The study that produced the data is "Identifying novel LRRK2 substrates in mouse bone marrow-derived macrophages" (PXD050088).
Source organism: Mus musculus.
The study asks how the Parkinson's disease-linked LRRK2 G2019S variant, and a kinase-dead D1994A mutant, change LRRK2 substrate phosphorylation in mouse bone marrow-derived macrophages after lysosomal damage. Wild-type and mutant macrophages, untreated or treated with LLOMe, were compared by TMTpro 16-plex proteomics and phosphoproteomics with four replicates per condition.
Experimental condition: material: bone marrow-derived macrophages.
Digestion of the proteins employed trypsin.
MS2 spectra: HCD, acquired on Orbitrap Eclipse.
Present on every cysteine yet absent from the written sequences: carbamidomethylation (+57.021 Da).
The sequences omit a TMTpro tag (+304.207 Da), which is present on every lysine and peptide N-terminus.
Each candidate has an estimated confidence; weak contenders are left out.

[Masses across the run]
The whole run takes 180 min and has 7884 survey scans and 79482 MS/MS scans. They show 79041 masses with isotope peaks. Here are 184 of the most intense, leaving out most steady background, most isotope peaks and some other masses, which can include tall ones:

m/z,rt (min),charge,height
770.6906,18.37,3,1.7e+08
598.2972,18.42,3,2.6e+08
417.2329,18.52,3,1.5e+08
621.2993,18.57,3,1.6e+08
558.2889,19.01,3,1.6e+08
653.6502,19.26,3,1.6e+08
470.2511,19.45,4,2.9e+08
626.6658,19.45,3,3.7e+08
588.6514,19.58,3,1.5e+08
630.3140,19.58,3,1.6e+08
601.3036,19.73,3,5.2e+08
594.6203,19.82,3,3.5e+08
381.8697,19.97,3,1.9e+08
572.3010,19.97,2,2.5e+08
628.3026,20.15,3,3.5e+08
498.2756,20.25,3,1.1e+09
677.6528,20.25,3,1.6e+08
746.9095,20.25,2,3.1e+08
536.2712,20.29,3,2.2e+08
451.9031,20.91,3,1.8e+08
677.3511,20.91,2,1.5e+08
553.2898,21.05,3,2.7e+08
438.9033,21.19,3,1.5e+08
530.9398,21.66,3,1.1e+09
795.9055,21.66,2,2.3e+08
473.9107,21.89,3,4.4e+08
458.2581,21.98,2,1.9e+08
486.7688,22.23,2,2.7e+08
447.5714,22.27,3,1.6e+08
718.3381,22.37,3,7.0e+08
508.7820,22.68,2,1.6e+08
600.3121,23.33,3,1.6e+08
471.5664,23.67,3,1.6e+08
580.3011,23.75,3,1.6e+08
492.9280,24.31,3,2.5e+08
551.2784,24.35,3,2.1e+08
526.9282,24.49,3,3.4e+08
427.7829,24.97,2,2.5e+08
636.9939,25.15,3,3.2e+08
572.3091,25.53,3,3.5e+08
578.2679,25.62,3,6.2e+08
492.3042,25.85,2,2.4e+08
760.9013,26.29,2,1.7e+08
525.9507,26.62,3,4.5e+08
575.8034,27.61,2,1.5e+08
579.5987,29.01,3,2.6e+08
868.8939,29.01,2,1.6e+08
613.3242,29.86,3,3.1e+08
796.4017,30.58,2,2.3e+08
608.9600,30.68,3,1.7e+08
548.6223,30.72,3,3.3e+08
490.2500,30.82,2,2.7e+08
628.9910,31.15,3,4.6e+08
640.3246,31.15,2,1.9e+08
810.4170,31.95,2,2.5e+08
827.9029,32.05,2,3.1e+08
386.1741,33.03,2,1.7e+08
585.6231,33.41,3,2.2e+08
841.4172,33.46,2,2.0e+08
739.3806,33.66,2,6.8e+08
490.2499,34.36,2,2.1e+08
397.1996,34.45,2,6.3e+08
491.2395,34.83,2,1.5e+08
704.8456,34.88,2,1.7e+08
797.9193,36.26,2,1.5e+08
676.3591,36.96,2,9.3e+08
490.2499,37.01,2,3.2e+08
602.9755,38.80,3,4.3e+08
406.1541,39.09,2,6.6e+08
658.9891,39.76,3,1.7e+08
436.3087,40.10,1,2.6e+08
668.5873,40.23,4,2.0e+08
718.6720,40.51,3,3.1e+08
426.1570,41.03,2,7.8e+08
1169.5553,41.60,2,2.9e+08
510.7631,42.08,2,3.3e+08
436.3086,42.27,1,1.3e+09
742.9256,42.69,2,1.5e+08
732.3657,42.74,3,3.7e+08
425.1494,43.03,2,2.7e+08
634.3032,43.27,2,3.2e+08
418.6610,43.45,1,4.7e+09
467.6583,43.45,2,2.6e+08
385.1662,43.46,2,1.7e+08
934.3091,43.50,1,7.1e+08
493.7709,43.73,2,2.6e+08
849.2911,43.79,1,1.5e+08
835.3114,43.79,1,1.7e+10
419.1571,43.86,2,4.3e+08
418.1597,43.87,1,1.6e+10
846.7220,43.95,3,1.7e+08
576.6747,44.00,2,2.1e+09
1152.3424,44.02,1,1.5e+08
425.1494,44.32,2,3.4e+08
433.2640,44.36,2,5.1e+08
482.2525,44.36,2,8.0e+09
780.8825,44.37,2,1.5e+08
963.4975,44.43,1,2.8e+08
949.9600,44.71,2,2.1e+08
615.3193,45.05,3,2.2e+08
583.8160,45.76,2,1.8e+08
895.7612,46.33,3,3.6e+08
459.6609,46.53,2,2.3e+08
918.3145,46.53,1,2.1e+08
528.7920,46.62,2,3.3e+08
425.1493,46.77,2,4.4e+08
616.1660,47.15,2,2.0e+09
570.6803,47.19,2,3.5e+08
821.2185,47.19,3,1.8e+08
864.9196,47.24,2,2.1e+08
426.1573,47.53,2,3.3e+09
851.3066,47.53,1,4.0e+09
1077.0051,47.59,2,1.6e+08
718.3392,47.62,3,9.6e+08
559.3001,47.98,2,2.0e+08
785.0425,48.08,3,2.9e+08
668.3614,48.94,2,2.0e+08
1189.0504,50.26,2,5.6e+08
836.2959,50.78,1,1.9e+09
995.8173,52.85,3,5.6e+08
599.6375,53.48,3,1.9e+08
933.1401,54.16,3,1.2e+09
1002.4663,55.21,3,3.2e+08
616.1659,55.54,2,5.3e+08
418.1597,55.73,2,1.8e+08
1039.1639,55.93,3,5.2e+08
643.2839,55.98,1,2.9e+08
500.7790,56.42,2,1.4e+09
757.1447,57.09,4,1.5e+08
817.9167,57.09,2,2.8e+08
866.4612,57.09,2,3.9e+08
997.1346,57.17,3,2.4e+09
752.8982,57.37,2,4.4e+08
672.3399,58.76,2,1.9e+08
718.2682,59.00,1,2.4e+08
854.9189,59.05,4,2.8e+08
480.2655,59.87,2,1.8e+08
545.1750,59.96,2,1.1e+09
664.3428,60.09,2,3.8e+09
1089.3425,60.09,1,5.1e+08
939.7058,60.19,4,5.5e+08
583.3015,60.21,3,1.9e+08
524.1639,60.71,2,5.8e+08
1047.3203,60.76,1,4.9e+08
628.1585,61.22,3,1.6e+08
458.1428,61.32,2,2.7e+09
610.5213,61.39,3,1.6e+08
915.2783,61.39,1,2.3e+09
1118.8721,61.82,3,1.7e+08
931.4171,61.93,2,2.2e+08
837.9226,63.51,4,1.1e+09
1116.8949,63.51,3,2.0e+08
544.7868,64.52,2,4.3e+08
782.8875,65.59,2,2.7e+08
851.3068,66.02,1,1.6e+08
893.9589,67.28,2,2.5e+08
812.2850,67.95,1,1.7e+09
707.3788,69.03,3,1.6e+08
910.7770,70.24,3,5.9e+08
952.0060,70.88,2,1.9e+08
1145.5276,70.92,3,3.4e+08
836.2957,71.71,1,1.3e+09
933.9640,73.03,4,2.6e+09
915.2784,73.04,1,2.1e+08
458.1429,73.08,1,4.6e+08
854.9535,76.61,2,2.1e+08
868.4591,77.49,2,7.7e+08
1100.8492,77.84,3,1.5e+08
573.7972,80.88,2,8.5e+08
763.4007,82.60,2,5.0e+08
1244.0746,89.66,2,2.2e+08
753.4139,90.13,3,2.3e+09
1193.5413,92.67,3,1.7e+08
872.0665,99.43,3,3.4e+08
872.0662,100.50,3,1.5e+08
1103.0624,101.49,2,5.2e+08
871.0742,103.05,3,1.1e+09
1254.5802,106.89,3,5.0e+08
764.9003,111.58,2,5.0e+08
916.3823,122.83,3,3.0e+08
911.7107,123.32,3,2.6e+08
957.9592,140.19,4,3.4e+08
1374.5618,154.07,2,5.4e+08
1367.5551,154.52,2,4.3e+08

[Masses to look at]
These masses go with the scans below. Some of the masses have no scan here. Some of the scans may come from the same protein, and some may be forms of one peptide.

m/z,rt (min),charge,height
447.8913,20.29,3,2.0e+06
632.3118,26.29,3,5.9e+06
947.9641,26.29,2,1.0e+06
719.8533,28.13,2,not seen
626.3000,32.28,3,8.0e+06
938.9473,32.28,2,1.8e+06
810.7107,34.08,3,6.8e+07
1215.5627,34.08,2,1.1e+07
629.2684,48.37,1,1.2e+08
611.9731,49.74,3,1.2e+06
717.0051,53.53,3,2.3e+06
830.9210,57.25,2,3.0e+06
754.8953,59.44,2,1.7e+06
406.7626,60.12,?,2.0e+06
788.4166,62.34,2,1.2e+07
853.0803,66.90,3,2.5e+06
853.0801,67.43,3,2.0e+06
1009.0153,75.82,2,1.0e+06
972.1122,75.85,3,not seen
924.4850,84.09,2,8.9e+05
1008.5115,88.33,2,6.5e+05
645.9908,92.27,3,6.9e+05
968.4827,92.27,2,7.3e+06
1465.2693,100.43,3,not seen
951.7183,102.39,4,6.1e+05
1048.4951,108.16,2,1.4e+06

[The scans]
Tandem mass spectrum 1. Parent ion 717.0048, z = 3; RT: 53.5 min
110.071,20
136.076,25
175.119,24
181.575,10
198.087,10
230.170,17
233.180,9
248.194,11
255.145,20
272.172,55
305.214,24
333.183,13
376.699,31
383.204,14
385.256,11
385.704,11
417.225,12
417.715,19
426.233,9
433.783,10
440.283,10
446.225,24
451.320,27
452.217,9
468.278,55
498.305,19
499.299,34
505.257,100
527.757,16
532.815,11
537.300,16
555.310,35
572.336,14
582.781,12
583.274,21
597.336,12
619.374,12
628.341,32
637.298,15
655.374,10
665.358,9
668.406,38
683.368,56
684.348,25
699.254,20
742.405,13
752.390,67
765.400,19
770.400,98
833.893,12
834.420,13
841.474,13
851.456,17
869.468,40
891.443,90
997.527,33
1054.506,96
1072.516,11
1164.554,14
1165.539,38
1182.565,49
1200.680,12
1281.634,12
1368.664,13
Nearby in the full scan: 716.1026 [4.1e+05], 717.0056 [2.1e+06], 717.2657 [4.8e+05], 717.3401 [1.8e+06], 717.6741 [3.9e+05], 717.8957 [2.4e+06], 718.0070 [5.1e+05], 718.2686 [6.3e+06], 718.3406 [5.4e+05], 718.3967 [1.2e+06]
Annotation:
Imm-H 110.071
Imm-Y 136.076
y1 175.119
y2-NH3 255.145
y2 272.172
cleaved tag 305.214
y6(2+) 383.204
y3 385.256
y7-H3PO4(2+) 417.715
a1 440.283
y8-H3PO4(2+) 446.225
b1 468.278
y4 499.299
y9-H3PO4(2+) 527.757
b2-H2O 537.300
b2 555.310
y5 628.341
a3 655.374
b3-H2O 665.358
b3 683.368
precursor-H3PO4(3+) 684.348
a4 742.405
b4-H2O 752.390
y6 765.400
b4 770.400
b12-H3PO4(2+) 833.893
y7-H3PO4 834.420
a5 841.474
b5-H2O 851.456
b5 869.468
y8-H3PO4 891.443
b6 997.527
y9-H3PO4 1054.506
y10-H3PO4 1182.565
y11-H3PO4 1281.634
y12-H3PO4 1368.664
Proposed peptides:
- YSQSVQYGS(ph)HENIPR - 99%
Protein: Helicase-like transcription factor (Hltf, Q6PCN7)

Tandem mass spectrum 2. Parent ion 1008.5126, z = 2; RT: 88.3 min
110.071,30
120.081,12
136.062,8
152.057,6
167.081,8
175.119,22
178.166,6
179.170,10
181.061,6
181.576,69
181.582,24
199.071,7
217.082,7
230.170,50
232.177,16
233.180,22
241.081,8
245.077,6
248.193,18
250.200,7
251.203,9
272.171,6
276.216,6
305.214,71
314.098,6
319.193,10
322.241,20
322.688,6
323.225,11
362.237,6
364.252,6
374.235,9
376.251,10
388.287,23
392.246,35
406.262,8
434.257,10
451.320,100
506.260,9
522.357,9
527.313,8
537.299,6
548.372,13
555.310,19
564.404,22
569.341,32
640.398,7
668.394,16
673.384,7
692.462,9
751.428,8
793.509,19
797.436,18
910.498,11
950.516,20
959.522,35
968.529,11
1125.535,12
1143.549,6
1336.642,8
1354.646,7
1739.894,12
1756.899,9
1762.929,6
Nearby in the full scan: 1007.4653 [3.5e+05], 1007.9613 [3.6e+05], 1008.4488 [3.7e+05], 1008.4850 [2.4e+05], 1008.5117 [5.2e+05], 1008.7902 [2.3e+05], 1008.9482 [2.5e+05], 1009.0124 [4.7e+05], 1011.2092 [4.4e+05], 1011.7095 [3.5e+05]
Annotation:
cleaved tag 305.214
a1 364.252
b1 392.246
y1 451.320
a2 527.313
b2-H2O 537.299
b2 555.310
y2 564.404
a3 640.398
b3 668.394
y3 692.462
y4 793.509
b4 797.436
precursor-H3PO4(2+) 959.522
b8-H3PO4 1125.535
b10-H3PO4 1354.646
Proposed peptides:
- SYLEGS(ph)SDTQLK - 60%
- SYLEGSS(ph)DTQLK - 40%
The peaks do not settle the modification site.
Protein: Probable ATP-dependent RNA helicase DDX20 (Ddx20, Q9JJY4)

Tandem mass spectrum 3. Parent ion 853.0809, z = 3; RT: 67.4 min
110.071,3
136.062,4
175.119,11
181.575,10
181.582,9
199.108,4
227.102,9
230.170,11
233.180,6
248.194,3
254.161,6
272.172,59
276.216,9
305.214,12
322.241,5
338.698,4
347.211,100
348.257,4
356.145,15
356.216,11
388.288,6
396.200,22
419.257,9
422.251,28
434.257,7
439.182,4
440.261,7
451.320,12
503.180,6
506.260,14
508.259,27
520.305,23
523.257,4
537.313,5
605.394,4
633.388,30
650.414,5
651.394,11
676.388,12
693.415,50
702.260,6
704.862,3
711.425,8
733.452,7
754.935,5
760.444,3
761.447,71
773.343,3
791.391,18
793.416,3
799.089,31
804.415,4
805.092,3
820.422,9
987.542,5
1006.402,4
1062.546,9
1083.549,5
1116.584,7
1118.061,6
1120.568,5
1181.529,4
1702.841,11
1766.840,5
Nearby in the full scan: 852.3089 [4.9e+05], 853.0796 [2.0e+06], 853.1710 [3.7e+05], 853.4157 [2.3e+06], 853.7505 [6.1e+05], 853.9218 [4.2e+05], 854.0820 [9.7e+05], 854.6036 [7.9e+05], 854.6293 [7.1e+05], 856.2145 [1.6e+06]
Annotation:
y1 175.119
internal PE-CO 199.108
internal PE 227.102
y2-H2O 254.161
y2 272.172
cleaved tag 305.214
y6-H3PO4(2+) 347.211
internal PEE 356.145
y6(2+) 396.200
b1 419.257
y4-H3PO4 440.261
internal PEEM(ox) 503.180
b2 520.305
a3 605.394
b3 633.388
y6-H3PO4 693.415
a4 733.452
b4 761.447
y6 791.391
precursor-H3PO4(3+) 820.422
b6 987.542
y10-H3PO4 1083.549
b7 1116.584
y10 1181.529
b13-CH4SO 1702.841
b13 1766.840
Proposed peptides:
- NTLQPEEM(ox)LSTSDPRVS(ph)PR - 99%
Protein: Caspase recruitment domain-containing protein 11 (Card11, Q8CIS0)

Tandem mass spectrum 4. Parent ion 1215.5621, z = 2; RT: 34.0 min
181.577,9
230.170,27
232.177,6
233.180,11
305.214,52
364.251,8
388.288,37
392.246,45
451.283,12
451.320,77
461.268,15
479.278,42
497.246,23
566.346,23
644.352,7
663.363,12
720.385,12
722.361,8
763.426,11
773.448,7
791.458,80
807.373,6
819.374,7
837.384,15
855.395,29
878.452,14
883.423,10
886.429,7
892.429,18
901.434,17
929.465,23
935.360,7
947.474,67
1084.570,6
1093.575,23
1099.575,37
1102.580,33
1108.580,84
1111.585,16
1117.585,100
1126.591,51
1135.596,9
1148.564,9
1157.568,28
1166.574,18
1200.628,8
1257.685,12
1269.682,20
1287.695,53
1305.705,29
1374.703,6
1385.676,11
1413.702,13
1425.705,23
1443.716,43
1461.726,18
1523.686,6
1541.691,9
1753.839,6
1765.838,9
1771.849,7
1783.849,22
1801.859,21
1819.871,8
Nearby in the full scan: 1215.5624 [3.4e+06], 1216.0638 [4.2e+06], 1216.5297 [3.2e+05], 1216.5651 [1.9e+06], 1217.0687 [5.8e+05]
Annotation:
cleaved tag 305.214
a1 364.251
b1 392.246
a2 451.283
y1 451.320
b2-H2O 461.268
b2 479.278
y2 566.346
y9-H3PO4(2+) 644.352
b4 663.363
b5 720.385
y4-H2O 773.448
y4 791.458
b7 878.452
b8-H3PO4 947.474
precursor-H3PO4(2+) 1166.574
b10-H3PO4 1200.628
y9-H3PO4 1287.695
b12-H3PO4 1374.703
y9 1385.676
b13-H3PO4 1541.691
Proposed peptides:
- SSPSGASS(ph)PRSSS(ph)PQDK - 90%
Protein: E3 ubiquitin-protein ligase MYCBP2 (Mycbp2, Q7TPH6)

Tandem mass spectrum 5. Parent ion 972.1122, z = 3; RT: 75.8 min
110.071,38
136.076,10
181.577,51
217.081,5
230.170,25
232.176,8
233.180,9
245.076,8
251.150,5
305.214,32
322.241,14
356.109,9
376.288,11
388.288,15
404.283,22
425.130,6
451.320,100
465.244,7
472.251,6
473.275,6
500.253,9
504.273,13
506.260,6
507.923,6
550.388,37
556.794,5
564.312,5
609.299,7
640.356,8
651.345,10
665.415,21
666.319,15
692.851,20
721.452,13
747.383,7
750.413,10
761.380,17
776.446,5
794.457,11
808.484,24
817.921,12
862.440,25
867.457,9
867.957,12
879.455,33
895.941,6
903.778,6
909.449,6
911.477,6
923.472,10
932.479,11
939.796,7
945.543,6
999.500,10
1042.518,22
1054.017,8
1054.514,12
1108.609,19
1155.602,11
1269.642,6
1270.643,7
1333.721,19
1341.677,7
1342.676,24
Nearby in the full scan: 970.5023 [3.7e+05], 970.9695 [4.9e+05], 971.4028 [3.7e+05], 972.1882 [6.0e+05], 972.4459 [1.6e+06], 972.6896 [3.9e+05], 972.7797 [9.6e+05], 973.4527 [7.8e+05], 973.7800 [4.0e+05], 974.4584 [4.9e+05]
Annotation:
Imm-H 110.071
Imm-Y 136.076
cleaved tag 305.214
a1 376.288
b1 404.283
y1 451.320
y6(2+) 473.275
y2 550.388
b2 564.312
b3 651.345
y4 721.452
b4 750.413
y5 808.484
b5 879.455
y6 945.543
b6 1042.518
b7 1155.602
b8 1269.642
b8 M+1 1270.643
Proposed peptides:
- VCSVEYINCS(ph)EDEHSGNVK - 99%
Protein: Angiogenic factor with G patch and FHA domains 1 (Aggf1, Q7TN31)

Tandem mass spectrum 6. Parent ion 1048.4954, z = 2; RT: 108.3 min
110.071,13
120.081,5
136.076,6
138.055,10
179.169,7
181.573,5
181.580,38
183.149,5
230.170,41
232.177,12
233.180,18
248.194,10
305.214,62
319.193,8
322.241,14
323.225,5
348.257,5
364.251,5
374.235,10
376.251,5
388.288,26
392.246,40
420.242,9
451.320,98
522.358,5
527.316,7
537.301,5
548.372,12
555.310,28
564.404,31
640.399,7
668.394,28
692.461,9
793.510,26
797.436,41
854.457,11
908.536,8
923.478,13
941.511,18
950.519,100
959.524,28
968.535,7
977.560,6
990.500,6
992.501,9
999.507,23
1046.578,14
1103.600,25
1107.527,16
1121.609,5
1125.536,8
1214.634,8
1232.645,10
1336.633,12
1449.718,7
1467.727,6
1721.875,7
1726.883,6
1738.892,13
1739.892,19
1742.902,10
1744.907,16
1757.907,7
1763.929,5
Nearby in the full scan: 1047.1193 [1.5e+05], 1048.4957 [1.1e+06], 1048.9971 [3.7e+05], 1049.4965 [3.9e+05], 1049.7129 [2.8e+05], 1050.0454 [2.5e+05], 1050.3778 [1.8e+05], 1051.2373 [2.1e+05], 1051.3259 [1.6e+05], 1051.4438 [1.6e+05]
Annotation:
Imm-Y 136.076
cleaved tag 305.214
a1 364.251
b1 392.246
y1 451.320
a2 527.316
b2-H2O 537.301
b2 555.310
y2 564.404
a3 640.399
b3 668.394
y3 692.461
y4 793.510
b4 797.436
b5 854.457
y5 908.536
b6-H3PO4 923.478
y6-H3PO4 977.560
precursor-H3PO4(2+) 999.507
Proposed peptides:
- SYLEGS(ph)S(ph)DTQLK - 99%
Protein: Probable ATP-dependent RNA helicase DDX20 (Ddx20, Q9JJY4)

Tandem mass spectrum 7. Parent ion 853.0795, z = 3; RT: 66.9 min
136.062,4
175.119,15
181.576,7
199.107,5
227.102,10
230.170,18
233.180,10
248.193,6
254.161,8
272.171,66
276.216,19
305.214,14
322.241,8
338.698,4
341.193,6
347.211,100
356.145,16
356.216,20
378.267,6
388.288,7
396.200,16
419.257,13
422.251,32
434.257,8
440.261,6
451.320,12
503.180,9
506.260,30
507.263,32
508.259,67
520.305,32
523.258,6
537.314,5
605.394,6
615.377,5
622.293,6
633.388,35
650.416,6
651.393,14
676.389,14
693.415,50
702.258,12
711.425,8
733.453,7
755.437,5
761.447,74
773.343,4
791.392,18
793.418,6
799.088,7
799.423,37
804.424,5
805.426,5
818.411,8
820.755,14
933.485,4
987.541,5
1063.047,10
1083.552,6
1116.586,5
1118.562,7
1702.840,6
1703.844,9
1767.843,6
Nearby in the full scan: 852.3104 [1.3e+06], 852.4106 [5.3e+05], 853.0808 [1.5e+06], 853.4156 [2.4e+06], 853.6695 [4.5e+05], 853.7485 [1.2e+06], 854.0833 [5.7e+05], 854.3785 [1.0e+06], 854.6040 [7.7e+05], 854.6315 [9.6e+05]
Same precursor as scan 3. Recurring here: scan 3's b3, b4, b6, b7, y1, y2, y6 and y6(2+).
Annotation:
y1 175.119
internal PE-CO 199.107
internal PE 227.102
y2-H2O 254.161
y2 272.171
cleaved tag 305.214
y3-H3PO4 341.193
y6-H3PO4(2+) 347.211
internal PEE 356.145
y6(2+) 396.200
b1 419.257
y4-H3PO4 440.261
internal PEEM(ox) 503.180
b2 520.305
a3 605.394
b3-H2O 615.377
b3 633.388
y6-H3PO4 693.415
a4 733.453
b4 761.447
y6 791.392
b6 987.541
y10-H3PO4 1083.552
b7 1116.586
b13-CH4SO 1702.840
b13-CH4SO M+1 1703.844
Proposed peptides:
- NTLQPEEM(ox)LSTSDPRVS(ph)PR - 99%
Protein: Caspase recruitment domain-containing protein 11 (Card11, Q8CIS0)

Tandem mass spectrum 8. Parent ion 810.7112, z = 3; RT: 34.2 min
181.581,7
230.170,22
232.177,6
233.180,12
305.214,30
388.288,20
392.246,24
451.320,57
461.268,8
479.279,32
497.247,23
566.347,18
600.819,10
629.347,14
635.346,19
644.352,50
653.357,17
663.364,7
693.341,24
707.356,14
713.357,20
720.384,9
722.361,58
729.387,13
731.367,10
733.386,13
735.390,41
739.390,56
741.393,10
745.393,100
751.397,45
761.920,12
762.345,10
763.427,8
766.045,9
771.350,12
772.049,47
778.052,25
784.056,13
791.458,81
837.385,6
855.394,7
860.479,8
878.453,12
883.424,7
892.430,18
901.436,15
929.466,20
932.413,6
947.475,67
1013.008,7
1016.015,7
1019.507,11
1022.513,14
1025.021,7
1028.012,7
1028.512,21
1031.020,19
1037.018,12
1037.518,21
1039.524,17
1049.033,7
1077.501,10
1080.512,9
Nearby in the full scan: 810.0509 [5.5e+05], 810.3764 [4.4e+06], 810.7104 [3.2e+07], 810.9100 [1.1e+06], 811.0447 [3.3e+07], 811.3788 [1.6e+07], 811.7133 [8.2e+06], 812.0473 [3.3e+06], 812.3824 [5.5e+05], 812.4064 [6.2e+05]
Same neutral mass as scan 4, in a different charge state and at about the same time. The peaks in common include scan 4's b1, b2, b4, b5, b7, y1, y2 and y4.
Annotation:
cleaved tag 305.214
b1 392.246
y1 451.320
b2-H2O 461.268
b2 479.279
y2 566.347
b10-H3PO4(2+) 600.819
y9-H3PO4(2+) 644.352
b4 663.364
y9(2+) 693.341
b5 720.384
b13-H3PO4(2+) 771.350
precursor-H3PO4(3+) 778.052
y4 791.458
y5-H3PO4 860.479
b7 878.453
b8-H3PO4 947.475
Proposed peptides:
- SSPSGASS(ph)PRSSS(ph)PQDK - 85%
- SSPSGASS(ph)PRSS(ph)SPQDK - 5%
- SSPSGASS(ph)PRS(ph)SSPQDK - 5%
The peaks do not settle the modification site.
Protein: E3 ubiquitin-protein ligase MYCBP2 (Mycbp2, Q7TPH6)

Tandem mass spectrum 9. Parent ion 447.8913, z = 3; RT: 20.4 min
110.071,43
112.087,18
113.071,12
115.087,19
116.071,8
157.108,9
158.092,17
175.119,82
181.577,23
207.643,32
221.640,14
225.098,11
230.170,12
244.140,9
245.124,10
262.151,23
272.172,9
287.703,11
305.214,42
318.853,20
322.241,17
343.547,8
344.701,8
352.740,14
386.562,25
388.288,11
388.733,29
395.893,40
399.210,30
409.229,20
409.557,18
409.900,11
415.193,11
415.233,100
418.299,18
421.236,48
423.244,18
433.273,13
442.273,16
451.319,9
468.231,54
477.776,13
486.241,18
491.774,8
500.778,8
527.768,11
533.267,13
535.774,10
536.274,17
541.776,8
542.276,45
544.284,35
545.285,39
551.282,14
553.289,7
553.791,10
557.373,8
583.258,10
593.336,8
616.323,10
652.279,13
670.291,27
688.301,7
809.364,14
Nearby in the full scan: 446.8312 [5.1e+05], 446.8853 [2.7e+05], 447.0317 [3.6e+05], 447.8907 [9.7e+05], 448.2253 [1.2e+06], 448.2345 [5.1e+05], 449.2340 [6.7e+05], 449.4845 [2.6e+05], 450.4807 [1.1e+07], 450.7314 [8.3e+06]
Annotation:
Imm-H 110.071
Imm-R-NH3 112.087
y1-H2O 157.108
y1-NH3 158.092
y1 175.119
y2-H2O 244.140
y2-NH3 245.124
y2 262.151
b2(2+) 287.703
cleaved tag 305.214
b4(2+) 388.733
y3 399.210
precursor-H3PO4(3+) 415.233
b1 418.299
b5-H3PO4(2+) 423.244
y4-H3PO4 468.231
b6-H3PO4(2+) 491.774
b2-NH3 557.373
y5-H3PO4 583.258
y6-H3PO4 670.291
Proposed peptides:
- LRSDS(ph)HSR - 95%
Protein: E3 ubiquitin-protein ligase MYCBP2 (Mycbp2, Q7TPH6)

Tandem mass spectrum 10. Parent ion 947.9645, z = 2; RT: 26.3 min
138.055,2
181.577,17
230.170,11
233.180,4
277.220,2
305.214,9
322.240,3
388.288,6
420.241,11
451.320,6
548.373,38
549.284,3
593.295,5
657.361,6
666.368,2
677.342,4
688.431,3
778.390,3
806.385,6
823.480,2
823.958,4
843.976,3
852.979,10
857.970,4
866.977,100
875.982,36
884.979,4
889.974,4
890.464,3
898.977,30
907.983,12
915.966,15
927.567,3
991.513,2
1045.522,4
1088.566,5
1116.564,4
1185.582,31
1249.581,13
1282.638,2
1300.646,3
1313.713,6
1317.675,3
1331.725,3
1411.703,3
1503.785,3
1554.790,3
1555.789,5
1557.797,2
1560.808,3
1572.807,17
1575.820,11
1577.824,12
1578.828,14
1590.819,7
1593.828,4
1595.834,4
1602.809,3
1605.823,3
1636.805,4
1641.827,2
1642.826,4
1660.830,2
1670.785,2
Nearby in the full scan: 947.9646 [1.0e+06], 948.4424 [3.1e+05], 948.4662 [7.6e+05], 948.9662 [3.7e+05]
Annotation:
cleaved tag 305.214
b1 420.241
y1 451.320
y2 548.373
b2 549.284
b3 677.342
y4-H3PO4 688.431
a4 778.390
b4 806.385
precursor-H3PO4(2+) 898.977
precursor-CH4SO(2+) 915.966
b6-CH4SO 1045.522
b7-CH4SO 1116.564
b8-H3PO4 1249.581
y8-CH4SO 1282.638
Proposed peptides:
- DEQEM(ox)RAS(ph)PK - 99%
Protein: E3 ubiquitin-protein ligase MYCBP2 (Mycbp2, Q7TPH6)

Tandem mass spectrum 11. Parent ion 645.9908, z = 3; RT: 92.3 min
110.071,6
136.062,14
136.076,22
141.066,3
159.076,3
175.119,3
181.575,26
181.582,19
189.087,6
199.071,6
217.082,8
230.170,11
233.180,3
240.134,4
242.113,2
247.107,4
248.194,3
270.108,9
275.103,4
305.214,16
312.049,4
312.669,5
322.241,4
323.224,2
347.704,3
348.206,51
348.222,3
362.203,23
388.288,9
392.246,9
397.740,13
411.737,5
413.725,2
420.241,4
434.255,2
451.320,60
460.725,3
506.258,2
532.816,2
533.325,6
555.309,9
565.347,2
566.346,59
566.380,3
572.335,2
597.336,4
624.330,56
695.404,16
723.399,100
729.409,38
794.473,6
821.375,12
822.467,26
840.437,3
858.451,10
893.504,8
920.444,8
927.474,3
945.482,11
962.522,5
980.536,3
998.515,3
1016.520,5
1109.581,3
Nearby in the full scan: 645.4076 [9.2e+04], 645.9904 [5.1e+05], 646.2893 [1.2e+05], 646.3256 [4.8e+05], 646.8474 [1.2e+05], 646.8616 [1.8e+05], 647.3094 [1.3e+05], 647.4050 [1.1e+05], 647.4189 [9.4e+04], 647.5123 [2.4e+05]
Annotation:
Imm-Y 136.076
internal AS-H2O 141.066
internal AS 159.076
internal SE-CO 189.087
internal SE-H2O 199.071
internal SE 217.082
cleaved tag 305.214
b1 392.246
y1 451.320
b2 555.309
y2 566.346
b3-H3PO4 624.330
b4-H3PO4 723.399
y3 729.409
b4 821.375
b5-H3PO4 822.467
y4-H2O 840.437
y4 858.451
b6-H3PO4 893.504
b5 920.444
y5-H2O 927.474
y5 945.482
b7-H3PO4 980.536
y6-H2O 998.515
y6 1016.520
b8-H3PO4 1109.581
Proposed peptides:
- SYS(ph)VVASEYDK - 99%
Protein: E3 ubiquitin-protein ligase MYCBP2 (Mycbp2, Q7TPH6)

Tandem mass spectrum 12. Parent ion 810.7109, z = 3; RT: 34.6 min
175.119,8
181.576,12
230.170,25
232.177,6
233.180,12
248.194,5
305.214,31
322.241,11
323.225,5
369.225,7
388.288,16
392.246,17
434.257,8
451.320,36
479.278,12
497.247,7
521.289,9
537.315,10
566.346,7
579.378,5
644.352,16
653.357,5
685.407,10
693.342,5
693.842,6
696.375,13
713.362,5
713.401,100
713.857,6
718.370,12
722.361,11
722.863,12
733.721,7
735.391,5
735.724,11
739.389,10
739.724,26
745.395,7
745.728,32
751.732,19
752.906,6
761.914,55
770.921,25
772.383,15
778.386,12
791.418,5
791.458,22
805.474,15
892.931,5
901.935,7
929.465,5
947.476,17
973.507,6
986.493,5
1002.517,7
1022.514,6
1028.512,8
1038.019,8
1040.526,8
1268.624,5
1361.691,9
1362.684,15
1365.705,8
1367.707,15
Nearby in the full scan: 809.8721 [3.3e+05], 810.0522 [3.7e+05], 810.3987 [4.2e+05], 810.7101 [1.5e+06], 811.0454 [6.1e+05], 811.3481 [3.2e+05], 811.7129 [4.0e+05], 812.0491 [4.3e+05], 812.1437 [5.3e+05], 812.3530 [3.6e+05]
Same precursor as scan 8 and at about the same time. Recurring here: that scan's b1, b2, y1, y2, y4 and y9(2+).
Annotation:
cleaved tag 305.214
b1 392.246
y1 451.320
b2 479.278
y2 566.346
y9-H3PO4(2+) 644.352
y9(2+) 693.342
y9(2+) M+1 693.842
b6 791.418
y4 791.458
b8-H3PO4 947.476
Proposed peptides:
- SSPSGASS(ph)PRSSS(ph)PQDK - 55%
- SSPSGASS(ph)PRSS(ph)SPQDK - 15%
- SSPSGASS(ph)PRS(ph)SSPQDK - 15%
- other - 15%
The peaks do not settle the modification site.
Protein: E3 ubiquitin-protein ligase MYCBP2 (Mycbp2, Q7TPH6)

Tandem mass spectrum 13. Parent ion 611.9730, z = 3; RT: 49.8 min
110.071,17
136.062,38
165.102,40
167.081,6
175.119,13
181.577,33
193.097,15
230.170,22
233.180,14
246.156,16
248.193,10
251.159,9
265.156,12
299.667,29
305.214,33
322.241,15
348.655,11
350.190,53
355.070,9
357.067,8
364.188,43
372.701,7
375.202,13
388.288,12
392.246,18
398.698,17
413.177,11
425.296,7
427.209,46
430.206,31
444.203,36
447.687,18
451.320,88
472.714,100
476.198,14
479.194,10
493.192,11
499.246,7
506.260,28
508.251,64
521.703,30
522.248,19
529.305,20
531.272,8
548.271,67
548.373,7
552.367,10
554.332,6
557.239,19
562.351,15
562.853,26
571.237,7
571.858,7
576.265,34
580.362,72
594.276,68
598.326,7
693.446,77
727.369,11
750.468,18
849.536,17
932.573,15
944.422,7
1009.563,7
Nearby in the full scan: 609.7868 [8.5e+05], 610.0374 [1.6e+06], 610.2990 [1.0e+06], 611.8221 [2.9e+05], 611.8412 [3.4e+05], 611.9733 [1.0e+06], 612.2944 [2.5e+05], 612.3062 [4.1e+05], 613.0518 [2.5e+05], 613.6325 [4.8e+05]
Annotation:
Imm-H 110.071
b2(2+) 265.156
b3-H3PO4(2+) 299.667
cleaved tag 305.214
b3(2+) 348.655
b4-H3PO4(2+) 364.188
b1 392.246
b4(2+) 413.177
b5-H3PO4(2+) 444.203
y1 451.320
b6-H3PO4(2+) 472.714
b5(2+) 493.192
b6(2+) 521.703
b7-H3PO4(2+) 522.248
b2 529.305
y2-H2O 562.351
b7(2+) 571.237
y2 580.362
b3-H3PO4 598.326
y3 693.446
b4-H3PO4 727.369
y5 849.536
b6-H3PO4 944.422
y6 1009.563
Proposed peptides:
- SHS(ph)ECGVLEK - 99%
Protein: Probable ATP-dependent RNA helicase DDX20 (Ddx20, Q9JJY4)

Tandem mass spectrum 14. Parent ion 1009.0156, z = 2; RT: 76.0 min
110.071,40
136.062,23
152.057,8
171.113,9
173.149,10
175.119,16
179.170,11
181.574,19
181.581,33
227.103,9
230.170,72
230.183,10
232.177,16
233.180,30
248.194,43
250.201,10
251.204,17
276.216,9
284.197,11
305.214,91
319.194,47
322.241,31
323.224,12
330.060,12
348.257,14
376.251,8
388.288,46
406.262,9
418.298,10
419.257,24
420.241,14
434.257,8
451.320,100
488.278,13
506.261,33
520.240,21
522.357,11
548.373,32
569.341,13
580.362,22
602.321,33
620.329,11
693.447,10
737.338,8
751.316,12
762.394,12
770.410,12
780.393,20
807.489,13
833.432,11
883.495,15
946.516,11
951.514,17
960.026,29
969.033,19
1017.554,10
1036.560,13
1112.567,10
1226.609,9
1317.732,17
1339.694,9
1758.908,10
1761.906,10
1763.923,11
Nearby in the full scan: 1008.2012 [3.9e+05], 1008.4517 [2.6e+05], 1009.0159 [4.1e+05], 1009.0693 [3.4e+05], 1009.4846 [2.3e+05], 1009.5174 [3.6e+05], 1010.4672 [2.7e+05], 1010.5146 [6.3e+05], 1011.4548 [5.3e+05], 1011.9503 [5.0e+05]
Annotation:
cleaved tag 305.214
b1 419.257
y1 451.320
b2-H3PO4 488.278
y2 580.362
b3-H3PO4 602.321
y3 693.447
b5-H3PO4 770.410
y4 807.489
b6-H3PO4 883.495
precursor-H3PO4(2+) 960.026
y6 1036.560
b8-H3PO4 1112.567
b9-H3PO4 1226.609
y9 1317.732
b10-H3PO4 1339.694
Proposed peptides:
- NS(ph)NPALNDNLEK - 99%
Protein: Chloride intracellular channel protein 1 (Clic1, Q9Z1Q5)

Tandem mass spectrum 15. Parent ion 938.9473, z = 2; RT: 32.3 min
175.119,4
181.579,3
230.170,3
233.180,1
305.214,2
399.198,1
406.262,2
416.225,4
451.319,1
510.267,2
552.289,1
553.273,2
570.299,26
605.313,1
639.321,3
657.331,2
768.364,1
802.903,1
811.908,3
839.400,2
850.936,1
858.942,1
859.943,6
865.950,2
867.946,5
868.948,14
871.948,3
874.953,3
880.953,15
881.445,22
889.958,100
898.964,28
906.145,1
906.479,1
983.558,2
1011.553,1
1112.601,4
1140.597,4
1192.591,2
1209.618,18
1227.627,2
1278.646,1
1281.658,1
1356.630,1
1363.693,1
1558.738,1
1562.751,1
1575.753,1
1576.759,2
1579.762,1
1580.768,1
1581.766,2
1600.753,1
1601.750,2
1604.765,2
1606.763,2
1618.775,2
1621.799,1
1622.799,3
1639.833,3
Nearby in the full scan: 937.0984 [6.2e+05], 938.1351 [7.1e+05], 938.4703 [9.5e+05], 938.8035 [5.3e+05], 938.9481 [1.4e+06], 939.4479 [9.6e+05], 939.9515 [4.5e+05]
Annotation:
y1 175.119
cleaved tag 305.214
y4-NH3 399.198
b1 406.262
y4 416.225
y6-H2O 552.289
y6-NH3 553.273
y6 570.299
b9-H3PO4(2+) 605.313
y7-H3PO4 639.321
y8-H3PO4 768.364
b14-H3PO4(2+) 802.903
y9-H3PO4 839.400
precursor-H3PO4(2+) 889.958
a7 983.558
b7 1011.553
a8 1112.601
b8 1140.597
b9-H3PO4 1209.618
b11-H3PO4 1363.693
Proposed peptides:
- TSSGFRAES(ph)PGPGSR - 99%
Protein: E3 ubiquitin-protein ligase MYCBP2 (Mycbp2, Q7TPH6)

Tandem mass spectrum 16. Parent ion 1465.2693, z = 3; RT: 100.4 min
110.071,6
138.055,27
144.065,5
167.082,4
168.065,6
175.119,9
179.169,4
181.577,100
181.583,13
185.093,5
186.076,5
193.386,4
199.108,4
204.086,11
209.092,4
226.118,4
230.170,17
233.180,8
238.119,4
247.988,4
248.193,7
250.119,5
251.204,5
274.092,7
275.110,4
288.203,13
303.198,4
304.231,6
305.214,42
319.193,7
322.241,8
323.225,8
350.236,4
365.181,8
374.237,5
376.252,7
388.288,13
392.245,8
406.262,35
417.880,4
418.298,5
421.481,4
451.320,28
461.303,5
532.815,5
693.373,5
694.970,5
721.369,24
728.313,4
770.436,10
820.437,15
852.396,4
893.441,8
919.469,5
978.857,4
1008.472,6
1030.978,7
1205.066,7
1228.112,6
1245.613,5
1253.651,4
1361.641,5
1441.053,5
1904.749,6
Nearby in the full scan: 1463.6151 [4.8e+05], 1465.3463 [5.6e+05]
Annotation: none
Proposed peptides: no reliable match

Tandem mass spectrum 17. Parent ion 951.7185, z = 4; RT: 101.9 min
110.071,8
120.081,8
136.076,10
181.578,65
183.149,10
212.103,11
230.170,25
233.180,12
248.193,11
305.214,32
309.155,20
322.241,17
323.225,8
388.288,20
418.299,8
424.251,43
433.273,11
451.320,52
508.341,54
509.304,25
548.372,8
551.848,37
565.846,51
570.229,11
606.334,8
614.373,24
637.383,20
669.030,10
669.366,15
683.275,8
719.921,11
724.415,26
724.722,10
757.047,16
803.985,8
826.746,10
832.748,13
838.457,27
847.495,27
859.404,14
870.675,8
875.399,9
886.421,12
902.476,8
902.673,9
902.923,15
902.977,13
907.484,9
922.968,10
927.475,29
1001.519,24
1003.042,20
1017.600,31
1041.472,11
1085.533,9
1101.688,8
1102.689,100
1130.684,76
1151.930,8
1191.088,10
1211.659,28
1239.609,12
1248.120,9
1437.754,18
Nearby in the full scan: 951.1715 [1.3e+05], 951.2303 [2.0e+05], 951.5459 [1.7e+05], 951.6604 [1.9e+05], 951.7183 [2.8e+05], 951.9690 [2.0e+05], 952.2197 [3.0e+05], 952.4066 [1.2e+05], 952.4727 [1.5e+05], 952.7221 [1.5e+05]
Annotation:
Imm-Y 136.076
internal PN 212.103
cleaved tag 305.214
internal PPN 309.155
b1 418.299
b5(2+) 424.251
y1 451.320
y2 508.341
b7(2+) 509.304
b8(2+) 565.846
y8(2+) 606.334
b9(2+) 614.373
y3 637.383
b11(2+) 719.921
y4 724.415
y5 838.457
b5 847.495
y6 1001.519
b16-H3PO4(2+) 1003.042
b7 1017.600
a8 1102.689
b8 1130.684
y8 1211.659
b20-H3PO4(2+) 1248.120
y10 1437.754
Proposed peptides:
- LRTGDLGIPPNPEDRS(ph)PS(ph)PEPIYNSEGK - 99%
Protein: Splicing factor 1 (Sf1, Q64213)

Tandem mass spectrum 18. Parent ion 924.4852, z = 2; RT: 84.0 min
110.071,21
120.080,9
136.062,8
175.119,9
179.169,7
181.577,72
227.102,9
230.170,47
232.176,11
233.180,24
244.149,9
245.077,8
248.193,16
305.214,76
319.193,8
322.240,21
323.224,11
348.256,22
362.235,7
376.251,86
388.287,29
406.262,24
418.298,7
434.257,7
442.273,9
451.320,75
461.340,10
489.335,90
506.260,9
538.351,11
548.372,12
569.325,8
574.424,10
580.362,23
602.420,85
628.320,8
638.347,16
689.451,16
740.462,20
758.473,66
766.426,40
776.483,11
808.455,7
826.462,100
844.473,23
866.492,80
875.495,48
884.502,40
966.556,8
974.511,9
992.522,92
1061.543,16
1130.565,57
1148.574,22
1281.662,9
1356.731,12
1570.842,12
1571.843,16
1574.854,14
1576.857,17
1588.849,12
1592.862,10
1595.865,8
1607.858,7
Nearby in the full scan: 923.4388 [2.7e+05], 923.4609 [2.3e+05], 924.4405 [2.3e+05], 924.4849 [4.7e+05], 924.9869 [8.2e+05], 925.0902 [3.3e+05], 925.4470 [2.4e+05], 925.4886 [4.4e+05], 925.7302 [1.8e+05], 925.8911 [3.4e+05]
Annotation:
internal PE 227.102
cleaved tag 305.214
a1 348.256
b1 376.251
y1 451.320
a2 461.340
b2 489.335
a3 574.424
y2 580.362
b3 602.420
b4 689.451
b5-H3PO4 758.473
y4 766.426
precursor-H3PO4(2+) 875.495
y6-H2O 974.511
y6 992.522
y7-H3PO4 1061.543
y8-H3PO4 1148.574
Proposed peptides:
- ALLSS(ph)PEGEEK - 99%
Protein: E3 ubiquitin-protein ligase MYCBP2 (Mycbp2, Q7TPH6)

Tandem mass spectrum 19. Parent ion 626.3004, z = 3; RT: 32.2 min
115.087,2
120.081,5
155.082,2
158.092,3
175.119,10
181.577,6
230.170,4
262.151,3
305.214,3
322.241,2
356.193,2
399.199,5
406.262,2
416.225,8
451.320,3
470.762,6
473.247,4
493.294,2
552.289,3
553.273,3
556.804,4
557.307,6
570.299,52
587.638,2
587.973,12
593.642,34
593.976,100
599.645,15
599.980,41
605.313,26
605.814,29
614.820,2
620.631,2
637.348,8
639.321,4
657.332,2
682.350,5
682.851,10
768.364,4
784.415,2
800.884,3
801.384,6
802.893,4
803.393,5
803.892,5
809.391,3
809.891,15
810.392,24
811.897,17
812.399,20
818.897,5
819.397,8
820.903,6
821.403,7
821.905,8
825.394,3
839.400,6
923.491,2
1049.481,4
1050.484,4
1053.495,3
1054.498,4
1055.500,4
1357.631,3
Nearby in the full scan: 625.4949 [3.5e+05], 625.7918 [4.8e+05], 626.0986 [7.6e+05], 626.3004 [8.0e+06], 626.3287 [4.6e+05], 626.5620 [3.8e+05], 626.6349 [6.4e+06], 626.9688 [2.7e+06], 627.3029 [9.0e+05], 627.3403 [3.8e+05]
The same neutral mass as scan 15, in a different charge state and at about the same time. Recurring here: that scan's b1, y1, y4 and y6.
Annotation:
Imm-F 120.081
y1-NH3 158.092
y1 175.119
y2 262.151
cleaved tag 305.214
y4-NH3 399.199
b1 406.262
y4 416.225
b6(2+) 470.762
y5 473.247
b2 493.294
y6-H2O 552.289
y6-NH3 553.273
y6 570.299
precursor-H3PO4(3+) 593.642
b9-H3PO4(2+) 605.313
b9-H3PO4(2+) M+1 605.814
precursor-NH3(3+) 620.631
b4 637.348
y7-H3PO4 639.321
b11-H3PO4(2+) 682.350
y8-H3PO4 768.364
b5 784.415
y9-H3PO4 839.400
b6-NH3 923.491
Proposed peptides:
- TSSGFRAES(ph)PGPGSR - 99%
Protein: E3 ubiquitin-protein ligase MYCBP2 (Mycbp2, Q7TPH6)

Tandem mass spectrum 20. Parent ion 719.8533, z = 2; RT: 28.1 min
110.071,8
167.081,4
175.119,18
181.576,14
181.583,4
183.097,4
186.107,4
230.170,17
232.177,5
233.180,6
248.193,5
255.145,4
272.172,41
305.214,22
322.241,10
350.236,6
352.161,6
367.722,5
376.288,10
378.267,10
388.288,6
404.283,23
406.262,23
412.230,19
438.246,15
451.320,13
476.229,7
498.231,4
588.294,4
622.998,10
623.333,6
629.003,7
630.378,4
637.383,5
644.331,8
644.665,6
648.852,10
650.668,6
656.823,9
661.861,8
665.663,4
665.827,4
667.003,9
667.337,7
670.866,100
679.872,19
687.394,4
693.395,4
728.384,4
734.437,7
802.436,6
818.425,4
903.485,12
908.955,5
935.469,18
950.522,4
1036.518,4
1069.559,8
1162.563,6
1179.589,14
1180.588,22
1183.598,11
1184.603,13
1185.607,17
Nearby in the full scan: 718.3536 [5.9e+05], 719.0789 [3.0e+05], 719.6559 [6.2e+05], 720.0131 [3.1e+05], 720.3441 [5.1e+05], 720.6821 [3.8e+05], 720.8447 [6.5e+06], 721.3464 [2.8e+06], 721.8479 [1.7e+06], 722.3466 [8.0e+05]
Annotation:
y1 175.119
y2-NH3 255.145
y2 272.172
cleaved tag 305.214
a1 378.267
b1 406.262
y4-H3PO4 438.246
internal PGNQT 498.231
precursor-H3PO4(2+) 670.866
b5 802.436
b6 903.485
y9-H3PO4 935.469
b8-H3PO4 1069.559
Proposed peptides:
- TPGNQTPS(ph)PR - 99%
Protein: Probable ATP-dependent RNA helicase DDX20 (Ddx20, Q9JJY4)

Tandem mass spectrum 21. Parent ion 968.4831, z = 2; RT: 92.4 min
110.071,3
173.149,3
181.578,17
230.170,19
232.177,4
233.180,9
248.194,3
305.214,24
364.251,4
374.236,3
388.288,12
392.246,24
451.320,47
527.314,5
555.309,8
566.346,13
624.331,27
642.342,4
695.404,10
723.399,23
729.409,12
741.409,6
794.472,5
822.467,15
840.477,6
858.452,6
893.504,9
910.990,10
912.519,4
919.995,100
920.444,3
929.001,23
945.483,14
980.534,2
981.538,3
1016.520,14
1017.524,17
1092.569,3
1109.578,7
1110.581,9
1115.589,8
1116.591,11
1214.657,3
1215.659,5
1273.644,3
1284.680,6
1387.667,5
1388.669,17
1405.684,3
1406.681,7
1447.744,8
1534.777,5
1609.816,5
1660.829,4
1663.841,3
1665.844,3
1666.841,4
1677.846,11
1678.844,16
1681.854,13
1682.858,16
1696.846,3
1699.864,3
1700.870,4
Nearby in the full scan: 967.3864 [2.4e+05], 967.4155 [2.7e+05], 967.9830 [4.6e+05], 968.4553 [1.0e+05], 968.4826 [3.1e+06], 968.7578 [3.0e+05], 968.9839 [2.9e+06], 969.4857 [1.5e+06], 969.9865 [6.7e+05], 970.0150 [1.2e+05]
The same neutral mass as scan 11, at another charge and at about the same time. Recurring here: that scan's b2, b5, y1, y2, y3, y4, y5 and y6.
Annotation:
cleaved tag 305.214
a1 364.251
b1 392.246
y1 451.320
a2 527.314
b2 555.309
y2 566.346
b3-H3PO4 624.331
y9-H3PO4(2+) 642.342
b4-H3PO4 723.399
y3 729.409
b5-H3PO4 822.467
y4 858.452
b6-H3PO4 893.504
b5 920.444
y5 945.483
b7-H3PO4 980.534
b7-H3PO4 M+1 981.538
y6 1016.520
y6 M+1 1017.524
b8-H3PO4 1109.578
b8-H3PO4 M+1 1110.581
y7 1115.589
y7 M+1 1116.591
y8 1214.657
b10-H3PO4 1387.667
Proposed peptides:
- SYS(ph)VVASEYDK - 99%
Protein: E3 ubiquitin-protein ligase MYCBP2 (Mycbp2, Q7TPH6)

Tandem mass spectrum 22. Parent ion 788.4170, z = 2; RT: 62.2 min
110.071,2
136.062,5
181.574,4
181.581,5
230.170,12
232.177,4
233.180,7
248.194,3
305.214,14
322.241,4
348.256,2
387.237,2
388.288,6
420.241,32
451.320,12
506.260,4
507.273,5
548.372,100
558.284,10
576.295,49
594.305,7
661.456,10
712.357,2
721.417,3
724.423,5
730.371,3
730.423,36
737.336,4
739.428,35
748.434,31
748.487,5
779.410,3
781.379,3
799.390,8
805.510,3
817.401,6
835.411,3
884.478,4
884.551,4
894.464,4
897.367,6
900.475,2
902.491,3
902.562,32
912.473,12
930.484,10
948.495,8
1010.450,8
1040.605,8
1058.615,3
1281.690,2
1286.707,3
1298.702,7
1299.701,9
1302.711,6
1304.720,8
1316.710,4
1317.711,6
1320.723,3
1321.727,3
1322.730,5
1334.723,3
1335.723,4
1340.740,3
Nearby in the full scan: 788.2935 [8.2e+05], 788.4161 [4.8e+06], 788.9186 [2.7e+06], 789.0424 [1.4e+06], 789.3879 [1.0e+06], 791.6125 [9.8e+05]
Annotation:
cleaved tag 305.214
b1 420.241
y1 451.320
b2 507.273
y2 548.372
b3-H3PO4 576.295
y3 661.456
b5-H3PO4 730.371
precursor-H3PO4(2+) 739.428
y4 748.487
precursor-H2O(2+) 779.410
y5 805.510
b6-H3PO4 817.401
y6-H2O 884.551
b6-H2O 897.367
y6 902.562
b7-H3PO4 930.484
b7-H2O 1010.450
y8-H3PO4 1058.615
Proposed peptides:
- DSS(ph)PGSLPK - 99%
Protein: Probable ATP-dependent RNA helicase DDX20 (Ddx20, Q9JJY4)

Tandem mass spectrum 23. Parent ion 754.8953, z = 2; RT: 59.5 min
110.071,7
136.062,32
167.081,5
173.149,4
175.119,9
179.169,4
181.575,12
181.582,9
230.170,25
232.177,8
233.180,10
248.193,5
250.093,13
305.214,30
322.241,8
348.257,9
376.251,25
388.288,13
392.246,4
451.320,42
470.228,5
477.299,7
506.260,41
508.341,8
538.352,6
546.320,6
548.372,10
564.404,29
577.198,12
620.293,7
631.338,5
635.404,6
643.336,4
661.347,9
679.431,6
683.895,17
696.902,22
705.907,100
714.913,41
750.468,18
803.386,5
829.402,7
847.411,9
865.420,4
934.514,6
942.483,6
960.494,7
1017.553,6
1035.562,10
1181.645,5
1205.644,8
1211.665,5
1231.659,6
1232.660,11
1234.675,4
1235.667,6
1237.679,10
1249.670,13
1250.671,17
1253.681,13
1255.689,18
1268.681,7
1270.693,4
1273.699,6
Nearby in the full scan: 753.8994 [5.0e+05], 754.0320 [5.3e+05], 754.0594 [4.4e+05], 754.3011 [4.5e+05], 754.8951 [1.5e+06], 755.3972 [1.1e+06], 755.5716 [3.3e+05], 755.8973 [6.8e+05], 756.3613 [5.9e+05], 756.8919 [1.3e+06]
Annotation:
cleaved tag 305.214
a1 348.257
b1 376.251
y1 451.320
b2 477.299
b3-H3PO4 546.320
y2 564.404
b4-H3PO4 661.347
y3 679.431
precursor-H3PO4(2+) 705.907
y4 750.468
b6-H3PO4 847.411
y6-H3PO4 934.514
b7-H3PO4 960.494
y7-H3PO4 1035.562
Proposed peptides:
- ATS(ph)DADLK - 99%
Protein: E3 ubiquitin-protein ligase MYCBP2 (Mycbp2, Q7TPH6)

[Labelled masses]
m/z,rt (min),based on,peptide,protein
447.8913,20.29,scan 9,LRSDS(ph)HSR,Mycbp2
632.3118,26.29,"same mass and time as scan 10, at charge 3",DEQEM(ox)RAS(ph)PK,Mycbp2
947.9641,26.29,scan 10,DEQEM(ox)RAS(ph)PK,Mycbp2
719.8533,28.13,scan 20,TPGNQTPS(ph)PR,Ddx20
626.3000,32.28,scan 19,TSSGFRAES(ph)PGPGSR,Mycbp2
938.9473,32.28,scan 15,TSSGFRAES(ph)PGPGSR,Mycbp2
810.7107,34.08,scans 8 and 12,SSPSGASS(ph)PRSSS(ph)PQDK (site uncertain),Mycbp2
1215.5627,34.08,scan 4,SSPSGASS(ph)PRSSS(ph)PQDK,Mycbp2
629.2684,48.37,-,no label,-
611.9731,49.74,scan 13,SHS(ph)ECGVLEK,Ddx20
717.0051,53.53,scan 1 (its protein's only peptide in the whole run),YSQSVQYGS(ph)HENIPR,Hltf (rests on one peptide)
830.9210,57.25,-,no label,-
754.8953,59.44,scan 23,ATS(ph)DADLK,Mycbp2
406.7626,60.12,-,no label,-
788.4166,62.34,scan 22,DSS(ph)PGSLPK,Ddx20
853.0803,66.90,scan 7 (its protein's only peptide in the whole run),NTLQPEEM(ox)LSTSDPRVS(ph)PR,Card11 (rests on one peptide)
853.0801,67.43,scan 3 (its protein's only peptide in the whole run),NTLQPEEM(ox)LSTSDPRVS(ph)PR,Card11 (rests on one peptide)
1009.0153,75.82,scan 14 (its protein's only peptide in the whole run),NS(ph)NPALNDNLEK,Clic1 (rests on one peptide)
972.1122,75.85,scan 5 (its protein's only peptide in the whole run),VCSVEYINCS(ph)EDEHSGNVK,Aggf1 (rests on one peptide)
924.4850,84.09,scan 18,ALLSS(ph)PEGEEK,Mycbp2
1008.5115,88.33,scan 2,SYLEGS(ph)SDTQLK (site uncertain),Ddx20
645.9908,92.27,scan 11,SYS(ph)VVASEYDK,Mycbp2
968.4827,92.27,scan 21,SYS(ph)VVASEYDK,Mycbp2
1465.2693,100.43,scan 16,no label,-
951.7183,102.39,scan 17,LRTGDLGIPPNPEDRS(ph)PS(ph)PEPIYNSEGK,Sf1
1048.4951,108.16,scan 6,SYLEGS(ph)S(ph)DTQLK,Ddx20

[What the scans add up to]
- Scans 2, 6, 13, 20 and 22: 4 peptides of Probable ATP-dependent RNA helicase DDX20 (Ddx20, Q9JJY4). These scans cover residues 489-498, 520-529, 567-575 and 673-684 of its 825 residues.
- Scans 4, 8, 9, 10, 11, 12, 15, 18, 19, 21 and 23: 7 peptides of E3 ubiquitin-protein ligase MYCBP2 (Mycbp2, Q7TPH6). These scans cover residues 2851-2858, 2876-2890, 2904-2920, 3050-3059, 3548-3558, 3999-4009 and 4013-4020 of its 4749 residues.